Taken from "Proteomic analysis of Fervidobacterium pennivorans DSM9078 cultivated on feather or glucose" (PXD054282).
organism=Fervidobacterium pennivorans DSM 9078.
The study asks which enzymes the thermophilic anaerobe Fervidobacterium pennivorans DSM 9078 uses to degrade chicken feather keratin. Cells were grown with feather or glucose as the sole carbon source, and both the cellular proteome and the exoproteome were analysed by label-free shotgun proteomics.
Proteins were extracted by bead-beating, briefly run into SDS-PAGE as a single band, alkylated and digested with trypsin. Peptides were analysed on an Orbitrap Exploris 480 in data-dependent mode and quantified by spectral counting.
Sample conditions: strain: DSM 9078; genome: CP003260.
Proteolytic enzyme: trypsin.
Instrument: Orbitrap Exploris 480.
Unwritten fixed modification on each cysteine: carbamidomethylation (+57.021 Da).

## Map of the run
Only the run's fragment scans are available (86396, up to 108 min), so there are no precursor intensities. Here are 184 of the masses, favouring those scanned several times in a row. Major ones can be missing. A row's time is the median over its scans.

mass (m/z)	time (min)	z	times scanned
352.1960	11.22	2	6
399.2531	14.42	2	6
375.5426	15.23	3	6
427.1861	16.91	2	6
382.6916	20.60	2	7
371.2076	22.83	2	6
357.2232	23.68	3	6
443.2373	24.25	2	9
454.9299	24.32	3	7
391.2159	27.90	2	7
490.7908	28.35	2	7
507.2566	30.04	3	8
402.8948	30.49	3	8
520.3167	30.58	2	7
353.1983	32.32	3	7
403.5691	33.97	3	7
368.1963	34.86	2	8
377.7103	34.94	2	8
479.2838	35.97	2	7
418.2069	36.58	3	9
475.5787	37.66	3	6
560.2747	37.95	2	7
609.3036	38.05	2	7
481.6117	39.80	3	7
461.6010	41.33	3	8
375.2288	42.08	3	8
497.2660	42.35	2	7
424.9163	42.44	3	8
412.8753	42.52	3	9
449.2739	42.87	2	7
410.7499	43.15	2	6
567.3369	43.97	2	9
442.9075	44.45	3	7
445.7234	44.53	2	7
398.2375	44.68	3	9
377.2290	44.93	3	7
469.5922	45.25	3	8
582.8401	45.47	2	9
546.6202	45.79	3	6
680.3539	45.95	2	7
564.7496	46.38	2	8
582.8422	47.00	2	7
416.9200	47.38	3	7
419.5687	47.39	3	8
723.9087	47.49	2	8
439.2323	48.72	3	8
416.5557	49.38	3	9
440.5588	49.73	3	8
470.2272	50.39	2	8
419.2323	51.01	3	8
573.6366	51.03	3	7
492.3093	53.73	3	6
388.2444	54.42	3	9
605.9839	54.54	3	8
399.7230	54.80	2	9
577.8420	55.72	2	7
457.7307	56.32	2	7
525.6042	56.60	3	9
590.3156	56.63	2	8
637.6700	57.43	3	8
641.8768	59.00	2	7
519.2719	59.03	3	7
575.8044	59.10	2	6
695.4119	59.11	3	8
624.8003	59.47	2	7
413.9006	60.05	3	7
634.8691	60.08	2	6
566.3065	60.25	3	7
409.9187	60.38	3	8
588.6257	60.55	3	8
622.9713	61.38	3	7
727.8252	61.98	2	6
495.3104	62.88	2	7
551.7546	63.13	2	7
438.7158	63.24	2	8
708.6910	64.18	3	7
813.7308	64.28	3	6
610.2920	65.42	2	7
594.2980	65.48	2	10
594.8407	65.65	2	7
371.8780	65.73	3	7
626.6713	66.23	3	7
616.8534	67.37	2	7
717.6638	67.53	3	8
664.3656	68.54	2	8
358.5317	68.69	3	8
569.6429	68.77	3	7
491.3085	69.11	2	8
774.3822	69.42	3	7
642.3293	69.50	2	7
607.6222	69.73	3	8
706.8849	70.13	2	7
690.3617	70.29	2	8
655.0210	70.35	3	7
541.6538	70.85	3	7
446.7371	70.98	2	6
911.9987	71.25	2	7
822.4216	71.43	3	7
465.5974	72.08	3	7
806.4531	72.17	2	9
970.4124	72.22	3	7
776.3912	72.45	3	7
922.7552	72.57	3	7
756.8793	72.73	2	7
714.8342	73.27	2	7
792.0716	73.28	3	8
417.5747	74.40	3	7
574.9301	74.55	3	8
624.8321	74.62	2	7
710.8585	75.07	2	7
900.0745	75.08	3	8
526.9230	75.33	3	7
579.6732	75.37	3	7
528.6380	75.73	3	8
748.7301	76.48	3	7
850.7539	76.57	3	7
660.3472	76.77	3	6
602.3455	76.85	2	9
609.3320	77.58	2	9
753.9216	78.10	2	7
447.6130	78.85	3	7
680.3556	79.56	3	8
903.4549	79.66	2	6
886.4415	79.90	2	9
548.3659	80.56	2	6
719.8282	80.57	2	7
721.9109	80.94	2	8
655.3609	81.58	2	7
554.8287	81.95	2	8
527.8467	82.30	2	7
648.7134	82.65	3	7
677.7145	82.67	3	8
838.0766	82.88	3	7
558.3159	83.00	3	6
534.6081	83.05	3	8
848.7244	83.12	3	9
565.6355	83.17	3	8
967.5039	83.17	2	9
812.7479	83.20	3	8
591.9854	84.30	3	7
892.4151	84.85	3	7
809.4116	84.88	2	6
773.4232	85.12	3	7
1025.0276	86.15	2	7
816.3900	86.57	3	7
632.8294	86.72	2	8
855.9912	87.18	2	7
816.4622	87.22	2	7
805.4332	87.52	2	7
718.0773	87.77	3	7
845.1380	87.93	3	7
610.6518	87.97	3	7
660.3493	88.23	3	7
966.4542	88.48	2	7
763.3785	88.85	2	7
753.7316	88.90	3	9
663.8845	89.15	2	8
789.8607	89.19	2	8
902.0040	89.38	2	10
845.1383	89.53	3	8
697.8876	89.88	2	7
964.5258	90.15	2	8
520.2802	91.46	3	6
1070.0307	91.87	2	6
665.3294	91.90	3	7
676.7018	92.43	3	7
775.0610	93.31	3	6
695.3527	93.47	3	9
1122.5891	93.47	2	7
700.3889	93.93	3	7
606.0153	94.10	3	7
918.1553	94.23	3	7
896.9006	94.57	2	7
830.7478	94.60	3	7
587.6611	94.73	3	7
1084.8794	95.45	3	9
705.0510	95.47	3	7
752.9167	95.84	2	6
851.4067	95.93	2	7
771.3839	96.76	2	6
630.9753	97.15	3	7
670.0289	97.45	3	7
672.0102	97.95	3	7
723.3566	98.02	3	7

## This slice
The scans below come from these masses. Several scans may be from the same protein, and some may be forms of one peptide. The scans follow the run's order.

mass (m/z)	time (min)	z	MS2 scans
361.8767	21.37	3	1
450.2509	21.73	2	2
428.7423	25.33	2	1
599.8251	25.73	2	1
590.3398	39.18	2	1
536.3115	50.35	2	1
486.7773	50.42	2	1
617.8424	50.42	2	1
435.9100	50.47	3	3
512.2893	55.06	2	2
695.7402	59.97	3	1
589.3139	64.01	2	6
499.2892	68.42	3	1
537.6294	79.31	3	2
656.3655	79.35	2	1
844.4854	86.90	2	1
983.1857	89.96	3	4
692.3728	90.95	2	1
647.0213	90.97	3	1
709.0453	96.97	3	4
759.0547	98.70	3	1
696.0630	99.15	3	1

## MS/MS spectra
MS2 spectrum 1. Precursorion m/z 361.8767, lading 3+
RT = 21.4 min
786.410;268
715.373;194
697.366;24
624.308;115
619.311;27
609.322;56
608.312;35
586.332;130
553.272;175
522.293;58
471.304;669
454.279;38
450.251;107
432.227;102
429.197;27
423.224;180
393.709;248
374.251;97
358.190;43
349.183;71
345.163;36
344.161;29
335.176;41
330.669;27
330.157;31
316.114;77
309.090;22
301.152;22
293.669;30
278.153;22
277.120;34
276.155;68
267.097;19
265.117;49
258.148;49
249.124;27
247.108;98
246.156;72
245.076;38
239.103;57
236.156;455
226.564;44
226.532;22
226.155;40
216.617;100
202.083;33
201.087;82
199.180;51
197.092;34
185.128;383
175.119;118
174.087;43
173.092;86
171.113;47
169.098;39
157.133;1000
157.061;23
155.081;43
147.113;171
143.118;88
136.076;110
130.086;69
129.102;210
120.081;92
Matches:
- AIIAEDPKAR (prob. 99%)
Source protein: S-adenosylmethionine synthase (metK, H9UAG0)
Peaks accounted for: a2 157.133; internal AE-CO 173.092; y1 175.119; b2 185.128; internal AE 201.087; internal PK 226.155; y4++ 236.156; internal ED 245.076; y2 246.156; y5++ 293.669; internal AED 316.114; y6-H2O++ 349.183; y6++ 358.190; y3 374.251; y7++ 393.709; internal IAED 429.197; y8++ 450.251; y4-NH3 454.279; y4 471.304; y5 586.332; y6-H2O 697.366; y6 715.373; y7 786.410

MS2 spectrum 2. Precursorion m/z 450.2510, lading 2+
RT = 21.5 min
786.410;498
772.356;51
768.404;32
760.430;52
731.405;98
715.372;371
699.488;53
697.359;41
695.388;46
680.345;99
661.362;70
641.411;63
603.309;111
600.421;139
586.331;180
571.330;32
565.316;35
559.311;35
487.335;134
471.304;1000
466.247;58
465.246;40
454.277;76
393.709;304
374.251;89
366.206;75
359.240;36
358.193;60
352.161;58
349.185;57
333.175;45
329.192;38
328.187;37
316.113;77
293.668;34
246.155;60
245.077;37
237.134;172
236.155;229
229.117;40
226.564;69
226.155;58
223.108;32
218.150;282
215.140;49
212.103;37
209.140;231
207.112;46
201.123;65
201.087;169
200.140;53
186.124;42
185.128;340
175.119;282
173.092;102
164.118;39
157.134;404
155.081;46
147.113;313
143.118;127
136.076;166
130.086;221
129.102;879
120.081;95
Against scan 1, the neutral mass is about 184.12 Da lighter. The peaks in common include scan 1's y4, y4++, y5, y5++, y6, y6++, y7 and y7++.
Matches:
- IAEDPKAR (prob. 99%)
Source protein: S-adenosylmethionine synthase (metK, H9UAG0)
Peaks accounted for: a2 157.134; internal AE-CO 173.092; y1 175.119; b2 185.128; internal KA 200.140; internal AE 201.087; internal PK 226.155; y4++ 236.155; internal ED 245.077; y2 246.155; y5++ 293.668; internal AED 316.113; y6-H2O++ 349.185; y6++ 358.193; y3 374.251; y7++ 393.709; y4-NH3 454.277; y4 471.304; y5 586.331; y6-H2O 697.359; y6 715.372; y7-H2O 768.404; y7 786.410

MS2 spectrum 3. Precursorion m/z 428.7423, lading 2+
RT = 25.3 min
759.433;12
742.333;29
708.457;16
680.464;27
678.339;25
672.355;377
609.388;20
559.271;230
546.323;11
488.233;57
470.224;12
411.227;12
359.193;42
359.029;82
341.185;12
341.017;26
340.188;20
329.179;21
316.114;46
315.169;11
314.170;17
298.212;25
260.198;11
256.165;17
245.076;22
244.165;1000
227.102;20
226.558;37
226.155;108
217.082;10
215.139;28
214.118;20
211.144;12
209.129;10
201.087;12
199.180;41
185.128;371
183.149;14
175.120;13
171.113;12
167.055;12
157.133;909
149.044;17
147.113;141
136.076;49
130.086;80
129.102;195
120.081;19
Relative to scan 1, the neutral mass is about 227.14 Da lighter. Shared peaks include scan 1's b2. Shifted by that mass: scan 1's y3 to 147.113 (y1 here), y4 to 244.165 (y2 here), y5 to 359.193 (y3 here), y6 to 488.233 (y4 here), y7 to 559.271 (y5 here).
Matches:
- AIIAEDPK (prob. 99%)
Source protein: S-adenosylmethionine synthase (metK, H9UAG0)
Peaks accounted for: y1-H2O 129.102; y1-NH3 130.086; y1 147.113; a2 157.133; b2 185.128; internal AE 201.087; internal ED-CO 217.082; y2-H2O 226.155; y2 244.165; internal ED 245.076; b3 298.212; internal IAE 314.170; internal AED 316.114; y3-H2O 341.185; y3 359.193; y4-H2O 470.224; y4 488.233; y5 559.271; y6 672.355

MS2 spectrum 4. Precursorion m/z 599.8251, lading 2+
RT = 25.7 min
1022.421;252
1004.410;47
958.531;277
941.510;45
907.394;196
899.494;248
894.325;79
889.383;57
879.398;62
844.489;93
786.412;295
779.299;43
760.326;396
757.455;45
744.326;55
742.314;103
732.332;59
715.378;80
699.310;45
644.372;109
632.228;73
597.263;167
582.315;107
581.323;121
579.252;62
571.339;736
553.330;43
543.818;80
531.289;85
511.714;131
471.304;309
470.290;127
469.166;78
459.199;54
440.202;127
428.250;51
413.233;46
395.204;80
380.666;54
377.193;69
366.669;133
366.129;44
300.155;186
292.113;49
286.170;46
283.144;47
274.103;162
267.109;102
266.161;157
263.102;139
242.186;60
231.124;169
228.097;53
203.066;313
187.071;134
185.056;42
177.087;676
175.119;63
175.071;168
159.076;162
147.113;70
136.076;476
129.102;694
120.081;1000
Compared with scan 1, this peptide measures about 115.03 Da heavier. Recurring here: that scan's y1, y4, y6 and y7. Moved by the same mass: scan 1's b2 to 300.155 (b3 here).
Matches:
- DAIIAEDPKAR (prob. 85%)
Source protein: S-adenosylmethionine synthase (metK, H9UAG0)
Peaks accounted for: a2 159.076; y1 175.119; b2 187.071; b3 300.155; y4 471.304; y6 715.378; y7 786.412; y8 899.494

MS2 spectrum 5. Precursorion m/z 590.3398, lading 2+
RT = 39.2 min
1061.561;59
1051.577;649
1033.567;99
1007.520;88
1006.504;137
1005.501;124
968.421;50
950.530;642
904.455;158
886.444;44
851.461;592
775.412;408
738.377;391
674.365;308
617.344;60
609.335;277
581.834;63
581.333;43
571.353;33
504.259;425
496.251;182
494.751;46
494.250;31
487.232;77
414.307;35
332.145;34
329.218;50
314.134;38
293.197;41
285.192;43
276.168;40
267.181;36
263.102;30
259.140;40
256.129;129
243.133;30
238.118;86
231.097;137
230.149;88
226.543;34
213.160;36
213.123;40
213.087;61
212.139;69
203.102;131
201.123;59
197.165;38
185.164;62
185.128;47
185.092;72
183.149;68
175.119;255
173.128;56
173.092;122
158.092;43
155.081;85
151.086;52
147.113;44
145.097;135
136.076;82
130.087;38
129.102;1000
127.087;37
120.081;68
Matches:
- KTVLEIGYTR (prob. 99%)
Source protein: S-adenosylmethionine synthase (metK, H9UAG0)
Peaks accounted for: immonium Y 136.076; y1-NH3 158.092; internal TV-CO 173.128; y1 175.119; internal VL-CO 185.164; internal TV 201.123; b2-H2O 212.139; b2-NH3 213.123; internal VL 213.160; b2 230.149; internal LE 243.133; y2-NH3 259.140; y2 276.168; b3 329.218; y4 496.251; p-H2O++ 581.333; y5 609.335; y6 738.377; y7 851.461; y8 950.530; y9-H2O 1033.567; y9 1051.577
Probably mixed in: ATTETGLPTMR/2 at m/z 589.30, with b2 173.092; y4 504.259; y5 617.344; y6 674.365; y7 775.412; y8 904.455; y9 1005.501

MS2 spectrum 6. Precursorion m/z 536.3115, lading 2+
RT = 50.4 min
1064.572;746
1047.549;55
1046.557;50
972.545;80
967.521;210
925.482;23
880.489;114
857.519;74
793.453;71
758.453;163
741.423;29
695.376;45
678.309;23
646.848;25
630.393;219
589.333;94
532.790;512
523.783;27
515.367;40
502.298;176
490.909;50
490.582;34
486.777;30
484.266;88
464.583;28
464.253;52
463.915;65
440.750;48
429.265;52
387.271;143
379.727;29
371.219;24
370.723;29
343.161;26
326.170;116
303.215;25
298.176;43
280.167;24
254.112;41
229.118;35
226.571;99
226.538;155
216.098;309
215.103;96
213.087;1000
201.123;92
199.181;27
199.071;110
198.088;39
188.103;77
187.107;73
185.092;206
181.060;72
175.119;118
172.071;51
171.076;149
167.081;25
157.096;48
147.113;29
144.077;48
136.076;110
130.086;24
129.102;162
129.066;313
Matches:
- VDVQDIVRK (prob. 90%)
Source protein: S-adenosylmethionine synthase (metK, H9UAG0)
Peaks accounted for: y1-H2O 129.102; y1-NH3 130.086; y1 147.113; a2 187.107; b2 215.103; y2 303.215; y6-H2O++ 370.723; y6-NH3++ 371.219; y6++ 379.727; y7++ 429.265; y8++ 486.777; y4 515.367; y5 630.393; y6-NH3 741.423; y6 758.453; y7 857.519; y8 972.545

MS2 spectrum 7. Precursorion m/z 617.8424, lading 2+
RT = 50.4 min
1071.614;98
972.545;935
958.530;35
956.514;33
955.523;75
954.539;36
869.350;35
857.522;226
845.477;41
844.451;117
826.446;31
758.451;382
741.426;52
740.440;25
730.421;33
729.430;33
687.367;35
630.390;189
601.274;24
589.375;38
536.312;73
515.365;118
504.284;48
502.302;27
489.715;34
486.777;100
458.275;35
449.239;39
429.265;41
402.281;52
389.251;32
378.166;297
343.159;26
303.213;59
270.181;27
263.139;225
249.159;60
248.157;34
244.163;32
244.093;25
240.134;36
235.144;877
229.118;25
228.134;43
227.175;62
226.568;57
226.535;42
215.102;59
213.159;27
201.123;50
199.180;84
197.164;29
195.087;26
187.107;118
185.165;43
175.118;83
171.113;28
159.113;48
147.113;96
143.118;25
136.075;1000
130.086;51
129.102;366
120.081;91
Relative to scan 6, this peptide measures about 163.06 Da heavier. Recurring here: scan 6's y2, y4, y5, y6, y7, y7++, y8 and y8++. Shifted by that mass: scan 6's b2 to 378.166 (b3 here).
Matches:
- YVDVQDIVRK (prob. 99%)
Source protein: S-adenosylmethionine synthase (metK, H9UAG0)
Peaks accounted for: y1-H2O 129.102; y1-NH3 130.086; immonium Y 136.075; y1 147.113; internal IV-CO 185.165; internal VD-CO 187.107; internal DI-CO 201.123; internal IV 213.159; internal VD 215.102; internal VQ 228.134; internal DI 229.118; a2 235.144; internal QD 244.093; b2 263.139; y2 303.213; internal DVQ 343.159; b3 378.166; y3 402.281; y7++ 429.265; y8++ 486.777; y4 515.365; y9++ 536.312; y5 630.390; y6-H2O 740.440; y6-NH3 741.426; y6 758.451; y7 857.522; y8-H2O 954.539; y8-NH3 955.523; y8 972.545; y9 1071.614

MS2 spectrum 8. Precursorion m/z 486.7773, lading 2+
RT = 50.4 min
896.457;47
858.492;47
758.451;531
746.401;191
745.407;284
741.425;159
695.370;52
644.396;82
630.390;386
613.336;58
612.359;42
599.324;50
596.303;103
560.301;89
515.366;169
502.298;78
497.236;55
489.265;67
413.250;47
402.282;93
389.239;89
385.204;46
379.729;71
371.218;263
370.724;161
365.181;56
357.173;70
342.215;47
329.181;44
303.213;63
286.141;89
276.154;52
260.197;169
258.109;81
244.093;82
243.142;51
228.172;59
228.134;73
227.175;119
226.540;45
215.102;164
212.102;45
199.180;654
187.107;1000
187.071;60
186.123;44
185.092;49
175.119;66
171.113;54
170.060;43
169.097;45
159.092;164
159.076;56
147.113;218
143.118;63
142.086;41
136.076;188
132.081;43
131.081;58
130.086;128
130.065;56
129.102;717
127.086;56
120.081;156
Against scan 6, this peptide measures about 99.07 Da lighter. Recurring here: that scan's y1, y2, y4, y5, y6 and y6++.
Matches:
- DVQDIVRK (prob. 99%)
Source protein: S-adenosylmethionine synthase (metK, H9UAG0)
Peaks accounted for: y1-H2O 129.102; y1-NH3 130.086; y1 147.113; a2 187.107; b2 215.102; y2 303.213; y6-H2O++ 370.724; y6-NH3++ 371.218; y6++ 379.729; y3 402.282; y4 515.366; y5 630.390; y6-NH3 741.425; y6 758.451

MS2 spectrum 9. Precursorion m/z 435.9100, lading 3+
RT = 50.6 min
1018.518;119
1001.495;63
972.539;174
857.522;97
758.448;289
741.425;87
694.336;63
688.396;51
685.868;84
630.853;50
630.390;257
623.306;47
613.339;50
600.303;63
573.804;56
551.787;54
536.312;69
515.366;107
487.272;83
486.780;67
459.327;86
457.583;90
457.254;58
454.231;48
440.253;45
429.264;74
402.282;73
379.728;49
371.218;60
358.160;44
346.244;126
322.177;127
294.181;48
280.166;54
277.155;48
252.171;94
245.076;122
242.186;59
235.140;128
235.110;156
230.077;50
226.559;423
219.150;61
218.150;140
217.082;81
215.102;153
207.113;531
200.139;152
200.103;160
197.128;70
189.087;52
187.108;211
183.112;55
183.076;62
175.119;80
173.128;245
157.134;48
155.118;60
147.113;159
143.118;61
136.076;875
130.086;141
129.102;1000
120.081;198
Relative to scan 7, the neutral mass is about 71.04 Da heavier. Recurring here: scan 7's y4, y5, y6, y7, y7++, y8, y8++ and y9++.
Matches:
- AYVDVQDIVRK (prob. 99%)
Source protein: S-adenosylmethionine synthase (metK, H9UAG0)
Peaks accounted for: y1-H2O 129.102; y1-NH3 130.086; immonium Y 136.076; y1 147.113; a2 207.113; b2 235.110; y6-NH3++ 371.218; y6++ 379.728; y3 402.282; y7++ 429.264; y8++ 486.780; y4 515.366; y9++ 536.312; y5 630.390; y6-NH3 741.425; y6 758.448; y7 857.522; y8 972.539

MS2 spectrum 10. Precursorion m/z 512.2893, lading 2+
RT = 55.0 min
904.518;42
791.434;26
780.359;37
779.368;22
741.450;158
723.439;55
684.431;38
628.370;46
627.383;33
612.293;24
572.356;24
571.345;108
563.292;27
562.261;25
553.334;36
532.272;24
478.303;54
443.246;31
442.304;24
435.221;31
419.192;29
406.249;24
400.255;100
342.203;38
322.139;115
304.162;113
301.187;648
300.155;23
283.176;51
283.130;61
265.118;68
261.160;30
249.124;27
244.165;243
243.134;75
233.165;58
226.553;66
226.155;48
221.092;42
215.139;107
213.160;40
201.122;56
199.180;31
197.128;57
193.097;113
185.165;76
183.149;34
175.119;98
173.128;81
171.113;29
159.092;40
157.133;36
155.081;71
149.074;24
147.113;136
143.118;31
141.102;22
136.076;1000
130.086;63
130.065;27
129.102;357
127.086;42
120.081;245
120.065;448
Matches:
- KTVLEIGYT (prob. 99%)
Source protein: S-adenosylmethionine synthase (metK, H9UAG0)
Peaks accounted for: y1 120.065; immonium Y 136.076; y2-H2O 265.118; y2 283.130; internal EIG 300.155; y3-H2O 322.139; internal VLE 342.203; y4-H2O 435.221; b4 442.304; b5-H2O 553.334; b5 571.345; b6 684.431; b7-H2O 723.439; b7 741.450; b8 904.518

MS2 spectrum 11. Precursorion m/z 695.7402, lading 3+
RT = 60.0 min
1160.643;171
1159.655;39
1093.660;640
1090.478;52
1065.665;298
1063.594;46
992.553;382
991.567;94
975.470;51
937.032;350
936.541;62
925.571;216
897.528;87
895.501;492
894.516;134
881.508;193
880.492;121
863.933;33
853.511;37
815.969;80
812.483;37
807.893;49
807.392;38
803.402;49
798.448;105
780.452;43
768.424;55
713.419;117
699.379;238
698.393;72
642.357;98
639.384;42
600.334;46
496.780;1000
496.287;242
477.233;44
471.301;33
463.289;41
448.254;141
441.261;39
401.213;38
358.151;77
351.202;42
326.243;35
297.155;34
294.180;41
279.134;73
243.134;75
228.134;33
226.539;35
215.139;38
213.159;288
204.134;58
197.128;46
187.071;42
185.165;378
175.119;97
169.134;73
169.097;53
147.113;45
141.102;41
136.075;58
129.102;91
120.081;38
Matches: unidentified

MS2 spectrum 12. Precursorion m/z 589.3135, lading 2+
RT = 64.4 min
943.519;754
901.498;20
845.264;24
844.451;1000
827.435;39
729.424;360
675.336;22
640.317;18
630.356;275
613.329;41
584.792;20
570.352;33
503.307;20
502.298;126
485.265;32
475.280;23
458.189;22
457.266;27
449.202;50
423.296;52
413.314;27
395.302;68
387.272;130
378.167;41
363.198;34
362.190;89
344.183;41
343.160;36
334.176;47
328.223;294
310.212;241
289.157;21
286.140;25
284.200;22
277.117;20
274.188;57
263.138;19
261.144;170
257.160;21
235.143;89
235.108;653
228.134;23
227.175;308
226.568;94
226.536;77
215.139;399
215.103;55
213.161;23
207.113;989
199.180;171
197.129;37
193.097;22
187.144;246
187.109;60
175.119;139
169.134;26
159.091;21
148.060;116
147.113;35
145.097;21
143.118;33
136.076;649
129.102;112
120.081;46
Compared with scan 9, the neutral mass is about 128.10 Da lighter. Recurring here: scan 9's b2. Shifted by that mass: scan 9's y3 to 274.188 (y2 here), y4 to 387.272 (y3 here), y5 to 502.298 (y4 here), y6 to 630.356 (y5 here), y7 to 729.424 (y6 here).
Matches:
- AYVDVQDIVR (prob. 99%)
Source protein: S-adenosylmethionine synthase (metK, H9UAG0)
Peaks accounted for: immonium Y 136.076; y1 175.119; internal VD-CO 187.109; a2 207.113; internal IV 213.161; internal VD 215.103; internal VQ 228.134; b2 235.108; internal YV-CO 235.143; y2-NH3 257.160; internal YV 263.138; y2 274.188; b3 334.176; internal DVQ 343.160; internal YVD 378.167; y3 387.272; b4 449.202; internal DVQD 458.189; y4 502.298; y5-NH3 613.329; y5 630.356; y6 729.424; y7 844.451; y8 943.519

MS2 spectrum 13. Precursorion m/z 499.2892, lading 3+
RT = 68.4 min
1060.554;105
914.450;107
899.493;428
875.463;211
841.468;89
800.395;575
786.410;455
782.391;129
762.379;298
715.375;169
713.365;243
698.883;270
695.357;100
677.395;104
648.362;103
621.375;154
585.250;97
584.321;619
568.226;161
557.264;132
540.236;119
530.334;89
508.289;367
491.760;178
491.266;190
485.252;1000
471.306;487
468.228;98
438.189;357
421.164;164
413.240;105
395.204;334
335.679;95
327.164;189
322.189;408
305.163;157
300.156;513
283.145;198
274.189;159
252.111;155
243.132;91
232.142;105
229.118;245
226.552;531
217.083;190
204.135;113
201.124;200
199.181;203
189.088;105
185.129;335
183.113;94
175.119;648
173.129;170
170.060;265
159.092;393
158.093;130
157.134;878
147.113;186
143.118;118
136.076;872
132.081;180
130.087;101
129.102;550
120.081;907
Against scan 4, the neutral mass is about 297.21 Da heavier. Shared peaks include scan 4's y1, y4, y6, y7 and y8.
Matches:
- AILDAIIAEDPKAR (prob. 98%)
Source protein: S-adenosylmethionine synthase (metK, H9UAG0)
Peaks accounted for: a2 157.134; y1-NH3 158.093; y1 175.119; b2 185.129; internal LDA 300.156; b4 413.240; y4 471.306; y6 715.375; y7 786.410; y8 899.493

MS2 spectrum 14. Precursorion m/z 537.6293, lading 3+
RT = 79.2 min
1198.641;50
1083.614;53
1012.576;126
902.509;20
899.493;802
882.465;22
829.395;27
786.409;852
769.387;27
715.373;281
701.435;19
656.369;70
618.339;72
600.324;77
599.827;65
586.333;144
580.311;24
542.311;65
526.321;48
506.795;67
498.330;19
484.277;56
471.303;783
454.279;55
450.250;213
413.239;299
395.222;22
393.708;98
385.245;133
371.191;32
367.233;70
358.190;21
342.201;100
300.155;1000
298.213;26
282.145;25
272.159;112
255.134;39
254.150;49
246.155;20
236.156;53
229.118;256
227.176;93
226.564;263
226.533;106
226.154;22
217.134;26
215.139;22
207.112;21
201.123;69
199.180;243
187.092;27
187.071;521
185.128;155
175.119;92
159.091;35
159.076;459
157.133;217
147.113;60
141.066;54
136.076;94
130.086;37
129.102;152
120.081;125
Compared with scan 13, the neutral mass is about 115.02 Da heavier. Shared peaks include scan 13's y1, y4, y6, y7 and y8. Shifted by that mass: scan 13's b2 to 300.155 (b3 here).
Matches:
- DAILDAIIAEDPKAR (prob. 99%)
Source protein: S-adenosylmethionine synthase (metK, H9UAG0)
Peaks accounted for: internal AI-CO 157.133; a2 159.076; y1 175.119; internal AI 185.128; b2 187.071; internal IL-CO 199.180; internal LD-CO 201.123; internal PK 226.154; internal IL 227.176; internal LD 229.118; y4++ 236.156; y2 246.155; a3 272.159; b3-H2O 282.145; internal AIL 298.213; b3 300.155; internal ILD 342.201; y6++ 358.190; a4 385.245; y7++ 393.708; b4 413.239; y8++ 450.250; y4-NH3 454.279; y4 471.303; y9++ 506.795; y10++ 542.311; y5 586.333; y11++ 599.827; y11++ isotope 600.324; y12++ 656.369; y6 715.373; y7-NH3 769.387; y7 786.409; y8-NH3 882.465; y8 899.493; y9 1012.576; y10 1083.614; y11 1198.641

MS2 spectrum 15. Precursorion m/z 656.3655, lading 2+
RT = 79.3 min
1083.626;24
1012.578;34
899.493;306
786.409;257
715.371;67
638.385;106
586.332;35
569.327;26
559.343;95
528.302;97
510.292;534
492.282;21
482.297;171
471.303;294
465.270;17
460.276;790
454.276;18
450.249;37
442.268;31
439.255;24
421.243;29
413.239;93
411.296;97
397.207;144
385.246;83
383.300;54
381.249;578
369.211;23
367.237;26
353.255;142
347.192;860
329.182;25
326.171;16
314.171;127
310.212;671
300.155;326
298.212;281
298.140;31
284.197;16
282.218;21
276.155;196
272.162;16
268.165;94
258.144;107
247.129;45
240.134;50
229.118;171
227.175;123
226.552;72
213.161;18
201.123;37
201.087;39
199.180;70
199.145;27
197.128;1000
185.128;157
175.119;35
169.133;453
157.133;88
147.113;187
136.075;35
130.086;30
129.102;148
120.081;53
Compared with scan 4, this peptide measures about 113.08 Da heavier. Recurring here: that scan's y1, y4, y6, y7 and y8. Moved by the same mass: scan 4's b2 to 300.155 (b3 here), b3 to 413.239 (b4 here).
Matches:
- LDAIIAEDPKAR (prob. 99%)
Source protein: S-adenosylmethionine synthase (metK, H9UAG0)
Peaks accounted for: y1 175.119; a2 201.123; b2 229.118; a3 272.162; b3 300.155; a4 385.246; b4 413.239; y8++ 450.249; y4-NH3 454.276; y4 471.303; y5 586.332; y6 715.371; y7 786.409; y8 899.493; y9 1012.578

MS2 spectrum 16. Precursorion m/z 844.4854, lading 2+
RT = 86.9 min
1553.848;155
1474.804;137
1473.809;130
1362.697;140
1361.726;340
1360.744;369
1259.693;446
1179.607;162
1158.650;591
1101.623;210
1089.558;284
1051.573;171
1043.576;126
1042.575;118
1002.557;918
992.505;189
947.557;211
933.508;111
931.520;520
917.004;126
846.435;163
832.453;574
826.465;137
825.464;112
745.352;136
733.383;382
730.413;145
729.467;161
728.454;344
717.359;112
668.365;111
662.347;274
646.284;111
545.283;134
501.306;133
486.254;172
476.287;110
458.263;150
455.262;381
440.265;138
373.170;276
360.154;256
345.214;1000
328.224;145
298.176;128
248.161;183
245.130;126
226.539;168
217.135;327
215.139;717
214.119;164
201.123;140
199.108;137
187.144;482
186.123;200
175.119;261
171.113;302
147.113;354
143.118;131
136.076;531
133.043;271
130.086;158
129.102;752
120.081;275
Matches:
- TLLTTGVAVVAGEVTTR (prob. 99%)
Source protein: S-adenosylmethionine synthase (metK, H9UAG0)
Peaks accounted for: y1 175.119; a2 187.144; b2 215.139; b3 328.224; y4 476.287; y6 662.347; y7 733.383; y8 832.453; y9 931.520; y10 1002.557; y11 1101.623; y12 1158.650; y13 1259.693; y14 1360.744

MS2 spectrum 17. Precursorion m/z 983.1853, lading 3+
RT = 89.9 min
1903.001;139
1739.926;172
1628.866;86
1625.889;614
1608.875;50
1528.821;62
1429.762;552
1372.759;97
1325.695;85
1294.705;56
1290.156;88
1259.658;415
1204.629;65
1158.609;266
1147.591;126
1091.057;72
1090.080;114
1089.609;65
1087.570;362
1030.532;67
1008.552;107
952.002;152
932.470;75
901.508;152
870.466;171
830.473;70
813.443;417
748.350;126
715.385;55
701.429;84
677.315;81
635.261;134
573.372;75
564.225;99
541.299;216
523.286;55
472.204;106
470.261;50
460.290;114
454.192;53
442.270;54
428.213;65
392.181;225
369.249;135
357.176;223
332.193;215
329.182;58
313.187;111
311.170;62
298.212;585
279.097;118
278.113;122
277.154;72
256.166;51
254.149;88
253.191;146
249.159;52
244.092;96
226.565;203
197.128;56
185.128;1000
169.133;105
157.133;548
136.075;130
Matches: not identified

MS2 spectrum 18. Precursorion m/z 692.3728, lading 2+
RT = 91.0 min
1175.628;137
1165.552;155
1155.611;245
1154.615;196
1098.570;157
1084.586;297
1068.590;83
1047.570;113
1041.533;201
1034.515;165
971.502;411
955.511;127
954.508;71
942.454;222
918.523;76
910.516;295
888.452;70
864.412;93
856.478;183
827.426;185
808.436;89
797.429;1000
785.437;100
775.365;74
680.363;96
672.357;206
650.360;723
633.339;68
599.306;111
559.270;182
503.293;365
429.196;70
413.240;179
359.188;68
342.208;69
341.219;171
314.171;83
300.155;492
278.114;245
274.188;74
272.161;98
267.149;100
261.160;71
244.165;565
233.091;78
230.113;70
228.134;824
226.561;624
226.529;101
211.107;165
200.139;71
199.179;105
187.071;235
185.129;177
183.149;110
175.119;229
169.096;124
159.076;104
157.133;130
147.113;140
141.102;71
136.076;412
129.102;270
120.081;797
Relative to scan 14, the neutral mass is about 227.14 Da lighter. Recurring here: that scan's b2, b3 and b4. Shifted by that mass: scan 14's y4 to 244.165 (y2 here), y5 to 359.188 (y3 here), y7 to 559.270 (y5 here), y8 to 672.357 (y6 here), y9 to 785.437 (y7 here).
Matches:
- DAILDAIIAEDPK (prob. 99%)
Source protein: S-adenosylmethionine synthase (metK, H9UAG0)
Peaks accounted for: y1-H2O 129.102; y1 147.113; a2 159.076; b2 187.071; y2 244.165; a3 272.161; b3 300.155; internal IAE 314.171; y3 359.188; b4 413.240; internal IAED 429.196; y5 559.270; b6 599.306; y6 672.357; y7 785.437; y8 856.478; y9 971.502; y10 1084.586

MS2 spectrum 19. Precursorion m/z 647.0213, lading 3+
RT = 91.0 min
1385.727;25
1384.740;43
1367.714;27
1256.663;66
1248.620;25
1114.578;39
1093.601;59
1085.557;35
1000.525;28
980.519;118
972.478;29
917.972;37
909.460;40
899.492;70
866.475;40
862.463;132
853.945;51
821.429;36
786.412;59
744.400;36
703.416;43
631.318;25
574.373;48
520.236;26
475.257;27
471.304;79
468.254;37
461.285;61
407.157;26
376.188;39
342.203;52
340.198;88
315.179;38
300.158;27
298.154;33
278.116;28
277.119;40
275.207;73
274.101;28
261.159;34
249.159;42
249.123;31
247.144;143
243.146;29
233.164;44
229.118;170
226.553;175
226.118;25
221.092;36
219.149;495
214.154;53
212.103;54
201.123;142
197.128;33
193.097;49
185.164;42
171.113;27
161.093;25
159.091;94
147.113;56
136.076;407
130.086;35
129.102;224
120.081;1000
Compared with scan 14, this peptide measures about 328.18 Da heavier. Recurring here: scan 14's y4, y7 and y8.
Matches:
- QISDAILDAIIAEDPKAR (prob. 55%)
Source protein: S-adenosylmethionine synthase (metK, H9UAG0), if the peptide is right
Peaks accounted for: a2 214.154; y4 471.304; y7 786.412; y8 899.492; b9-H2O 909.460

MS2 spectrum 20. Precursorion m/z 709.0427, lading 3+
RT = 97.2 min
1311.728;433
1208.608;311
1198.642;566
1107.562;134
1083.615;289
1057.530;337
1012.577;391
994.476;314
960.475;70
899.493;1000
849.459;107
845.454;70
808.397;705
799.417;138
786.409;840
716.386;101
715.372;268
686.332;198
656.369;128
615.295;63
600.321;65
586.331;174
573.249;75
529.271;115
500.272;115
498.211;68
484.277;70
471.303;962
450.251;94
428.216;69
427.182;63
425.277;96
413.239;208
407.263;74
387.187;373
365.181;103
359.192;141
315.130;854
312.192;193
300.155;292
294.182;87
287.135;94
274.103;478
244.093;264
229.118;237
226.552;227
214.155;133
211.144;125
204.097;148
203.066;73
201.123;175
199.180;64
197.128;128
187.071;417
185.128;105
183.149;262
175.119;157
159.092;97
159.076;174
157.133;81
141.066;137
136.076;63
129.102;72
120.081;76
Compared with scan 14, the neutral mass is about 514.24 Da heavier. Recurring here: that scan's y6, y7, y8, y8++, y9, y10, y11 and y12++.
Matches:
- ADQISDAILDAIIAEDPKAR (prob. 99%)
Source protein: S-adenosylmethionine synthase (metK, H9UAG0)
Peaks accounted for: internal AI-CO 157.133; a2 159.076; y1 175.119; internal AI 185.128; b2 187.071; internal IS 201.123; internal SD 203.066; internal LD 229.118; internal DQ 244.093; internal SDA 274.103; a3 287.135; internal DAI 300.155; b3 315.130; internal ISDA 387.187; internal DAIL 413.239; b4 428.216; y8++ 450.251; y4 471.303; y5 586.331; y12++ 656.369; y6 715.372; y7 786.409; y16++ 849.459; y8 899.493; y9 1012.577; y10 1083.615; y11 1198.642; b12-H2O 1208.608; y12 1311.728

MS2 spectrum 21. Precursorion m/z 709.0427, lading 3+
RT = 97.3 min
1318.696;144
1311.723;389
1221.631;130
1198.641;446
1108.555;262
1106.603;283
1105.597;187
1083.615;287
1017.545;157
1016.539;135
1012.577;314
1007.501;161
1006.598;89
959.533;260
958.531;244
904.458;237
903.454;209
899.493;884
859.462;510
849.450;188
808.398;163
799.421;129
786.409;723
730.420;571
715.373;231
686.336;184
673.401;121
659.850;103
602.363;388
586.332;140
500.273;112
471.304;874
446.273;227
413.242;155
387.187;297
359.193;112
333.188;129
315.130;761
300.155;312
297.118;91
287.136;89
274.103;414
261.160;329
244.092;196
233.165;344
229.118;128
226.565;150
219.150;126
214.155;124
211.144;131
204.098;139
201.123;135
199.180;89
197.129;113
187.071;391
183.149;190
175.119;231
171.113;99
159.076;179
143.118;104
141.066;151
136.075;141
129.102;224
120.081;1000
The same precursor as scan 20 and at about the same time. Shared peaks include scan 20's y6, y7, y8, y9, y10, y11, y12 and y16++.
Matches:
- ADQISDAILDAIIAEDPKAR (prob. 99%)
Source protein: S-adenosylmethionine synthase (metK, H9UAG0)
Peaks accounted for: a2 159.076; y1 175.119; b2 187.071; internal SDA 274.103; a3 287.136; b3-H2O 297.118; internal DAI 300.155; b3 315.130; internal ISDA 387.187; internal DAIL 413.242; y4 471.304; y5 586.332; y6 715.373; y7 786.409; y16++ 849.450; y8 899.493; y9 1012.577; y10 1083.615; y11 1198.641; y12 1311.723

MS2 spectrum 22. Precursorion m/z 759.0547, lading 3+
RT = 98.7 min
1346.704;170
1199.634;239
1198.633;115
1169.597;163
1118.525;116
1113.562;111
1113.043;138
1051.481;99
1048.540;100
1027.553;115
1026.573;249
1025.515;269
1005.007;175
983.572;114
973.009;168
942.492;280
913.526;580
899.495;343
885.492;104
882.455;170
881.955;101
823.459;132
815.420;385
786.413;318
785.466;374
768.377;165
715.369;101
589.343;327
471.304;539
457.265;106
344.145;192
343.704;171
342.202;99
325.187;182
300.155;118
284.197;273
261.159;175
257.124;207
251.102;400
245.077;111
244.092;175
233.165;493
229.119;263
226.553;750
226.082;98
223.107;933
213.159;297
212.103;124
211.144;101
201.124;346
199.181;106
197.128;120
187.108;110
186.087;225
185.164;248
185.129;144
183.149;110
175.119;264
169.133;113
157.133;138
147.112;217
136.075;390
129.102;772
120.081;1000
Matches:
- M[Oxidation]ADQISDAILDAIIAEDPKAR with an M+3 precursor (prob. 60%)
Source protein: S-adenosylmethionine synthase (metK, H9UAG0), if the peptide is right
Peaks accounted for: y1 175.119; y4 471.304; y6 715.369; y7 786.413; y8-NH3 882.455; y8 899.495; b19-H2O++ 1005.007; y19++ 1027.553; y11 1198.633; y11 isotope 1199.634

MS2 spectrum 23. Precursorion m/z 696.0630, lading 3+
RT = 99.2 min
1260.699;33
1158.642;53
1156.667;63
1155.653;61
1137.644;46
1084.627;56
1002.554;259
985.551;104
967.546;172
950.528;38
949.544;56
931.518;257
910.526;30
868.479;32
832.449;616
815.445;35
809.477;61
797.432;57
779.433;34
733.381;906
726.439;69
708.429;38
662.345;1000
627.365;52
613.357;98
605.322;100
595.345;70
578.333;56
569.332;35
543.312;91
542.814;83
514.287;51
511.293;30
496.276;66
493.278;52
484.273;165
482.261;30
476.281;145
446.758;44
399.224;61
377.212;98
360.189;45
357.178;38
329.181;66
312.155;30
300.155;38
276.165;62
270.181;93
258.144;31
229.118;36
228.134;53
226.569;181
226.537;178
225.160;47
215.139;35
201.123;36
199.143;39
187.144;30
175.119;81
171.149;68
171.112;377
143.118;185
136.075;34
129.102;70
Compared with scan 16, the neutral mass is about 398.21 Da heavier. The peaks in common include scan 16's y1, y4, y6, y7, y8, y9, y10 and y12. Shifted by that mass: scan 16's b2 to 613.357 (b6 here), b3 to 726.439 (b7 here).
Matches:
- VAVETLLTTGVAVVAGEVTTR (prob. 99%)
Source protein: S-adenosylmethionine synthase (metK, H9UAG0)
Peaks accounted for: a2 143.118; b2 171.112; internal VV-CO 171.149; y1 175.119; internal TL-CO 187.144; internal VV 199.143; internal VT 201.123; internal TL 215.139; internal GVA 228.134; internal VE 229.118; internal TGV 258.144; b3 270.181; y2 276.165; internal AVE 300.155; internal TGVA 329.181; internal VAGE 357.178; y3-NH3 360.189; y3 377.212; b4 399.224; y4 476.281; b5-H2O 482.261; b6-H2O 595.345; y5 605.322; b6 613.357; y6 662.345; b7-H2O 708.429; b7 726.439; y7 733.381; b8-H2O 809.477; y8 832.449; b9-H2O 910.526; y9 931.518; b10-H2O 967.546; b10 985.551; y10 1002.554; b11 1084.627; b12-H2O 1137.644; b12 1155.653; y12 1158.642

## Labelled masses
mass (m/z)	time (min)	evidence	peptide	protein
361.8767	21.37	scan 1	AIIAEDPKAR	metK
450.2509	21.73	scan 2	IAEDPKAR	metK
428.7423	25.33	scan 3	AIIAEDPK	metK
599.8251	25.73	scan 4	DAIIAEDPKAR	metK
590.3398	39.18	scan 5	KTVLEIGYTR	metK
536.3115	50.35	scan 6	VDVQDIVRK	metK
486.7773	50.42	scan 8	DVQDIVRK	metK
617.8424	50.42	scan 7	YVDVQDIVRK	metK
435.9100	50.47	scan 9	AYVDVQDIVRK	metK
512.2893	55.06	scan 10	KTVLEIGYT	metK
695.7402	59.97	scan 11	no label	-
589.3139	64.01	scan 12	AYVDVQDIVR	metK
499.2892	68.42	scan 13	AILDAIIAEDPKAR	metK
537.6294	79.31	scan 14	DAILDAIIAEDPKAR	metK
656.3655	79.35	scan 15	LDAIIAEDPKAR	metK
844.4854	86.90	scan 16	TLLTTGVAVVAGEVTTR	metK
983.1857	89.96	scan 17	no label	-
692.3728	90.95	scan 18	DAILDAIIAEDPK	metK
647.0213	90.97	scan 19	QISDAILDAIIAEDPKAR (uncertain)	metK, if the peptide is right
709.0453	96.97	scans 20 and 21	ADQISDAILDAIIAEDPKAR	metK
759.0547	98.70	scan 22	M[Oxidation]ADQISDAILDAIIAEDPKAR with an M+3 precursor (uncertain)	metK, if the peptide is right
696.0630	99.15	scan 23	VAVETLLTTGVAVVAGEVTTR	metK

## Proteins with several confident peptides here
- Scans 1, 2, 3, 4, 5, 6, 7, 8, 9, 10, 12, 13, 14, 15, 16, 18, 20, 21 and 23: 18 peptides of S-adenosylmethionine synthase (metK, H9UAG0). These scans cover residues 19-79 of its 396 residues. Scans 19 and 22 may belong here too.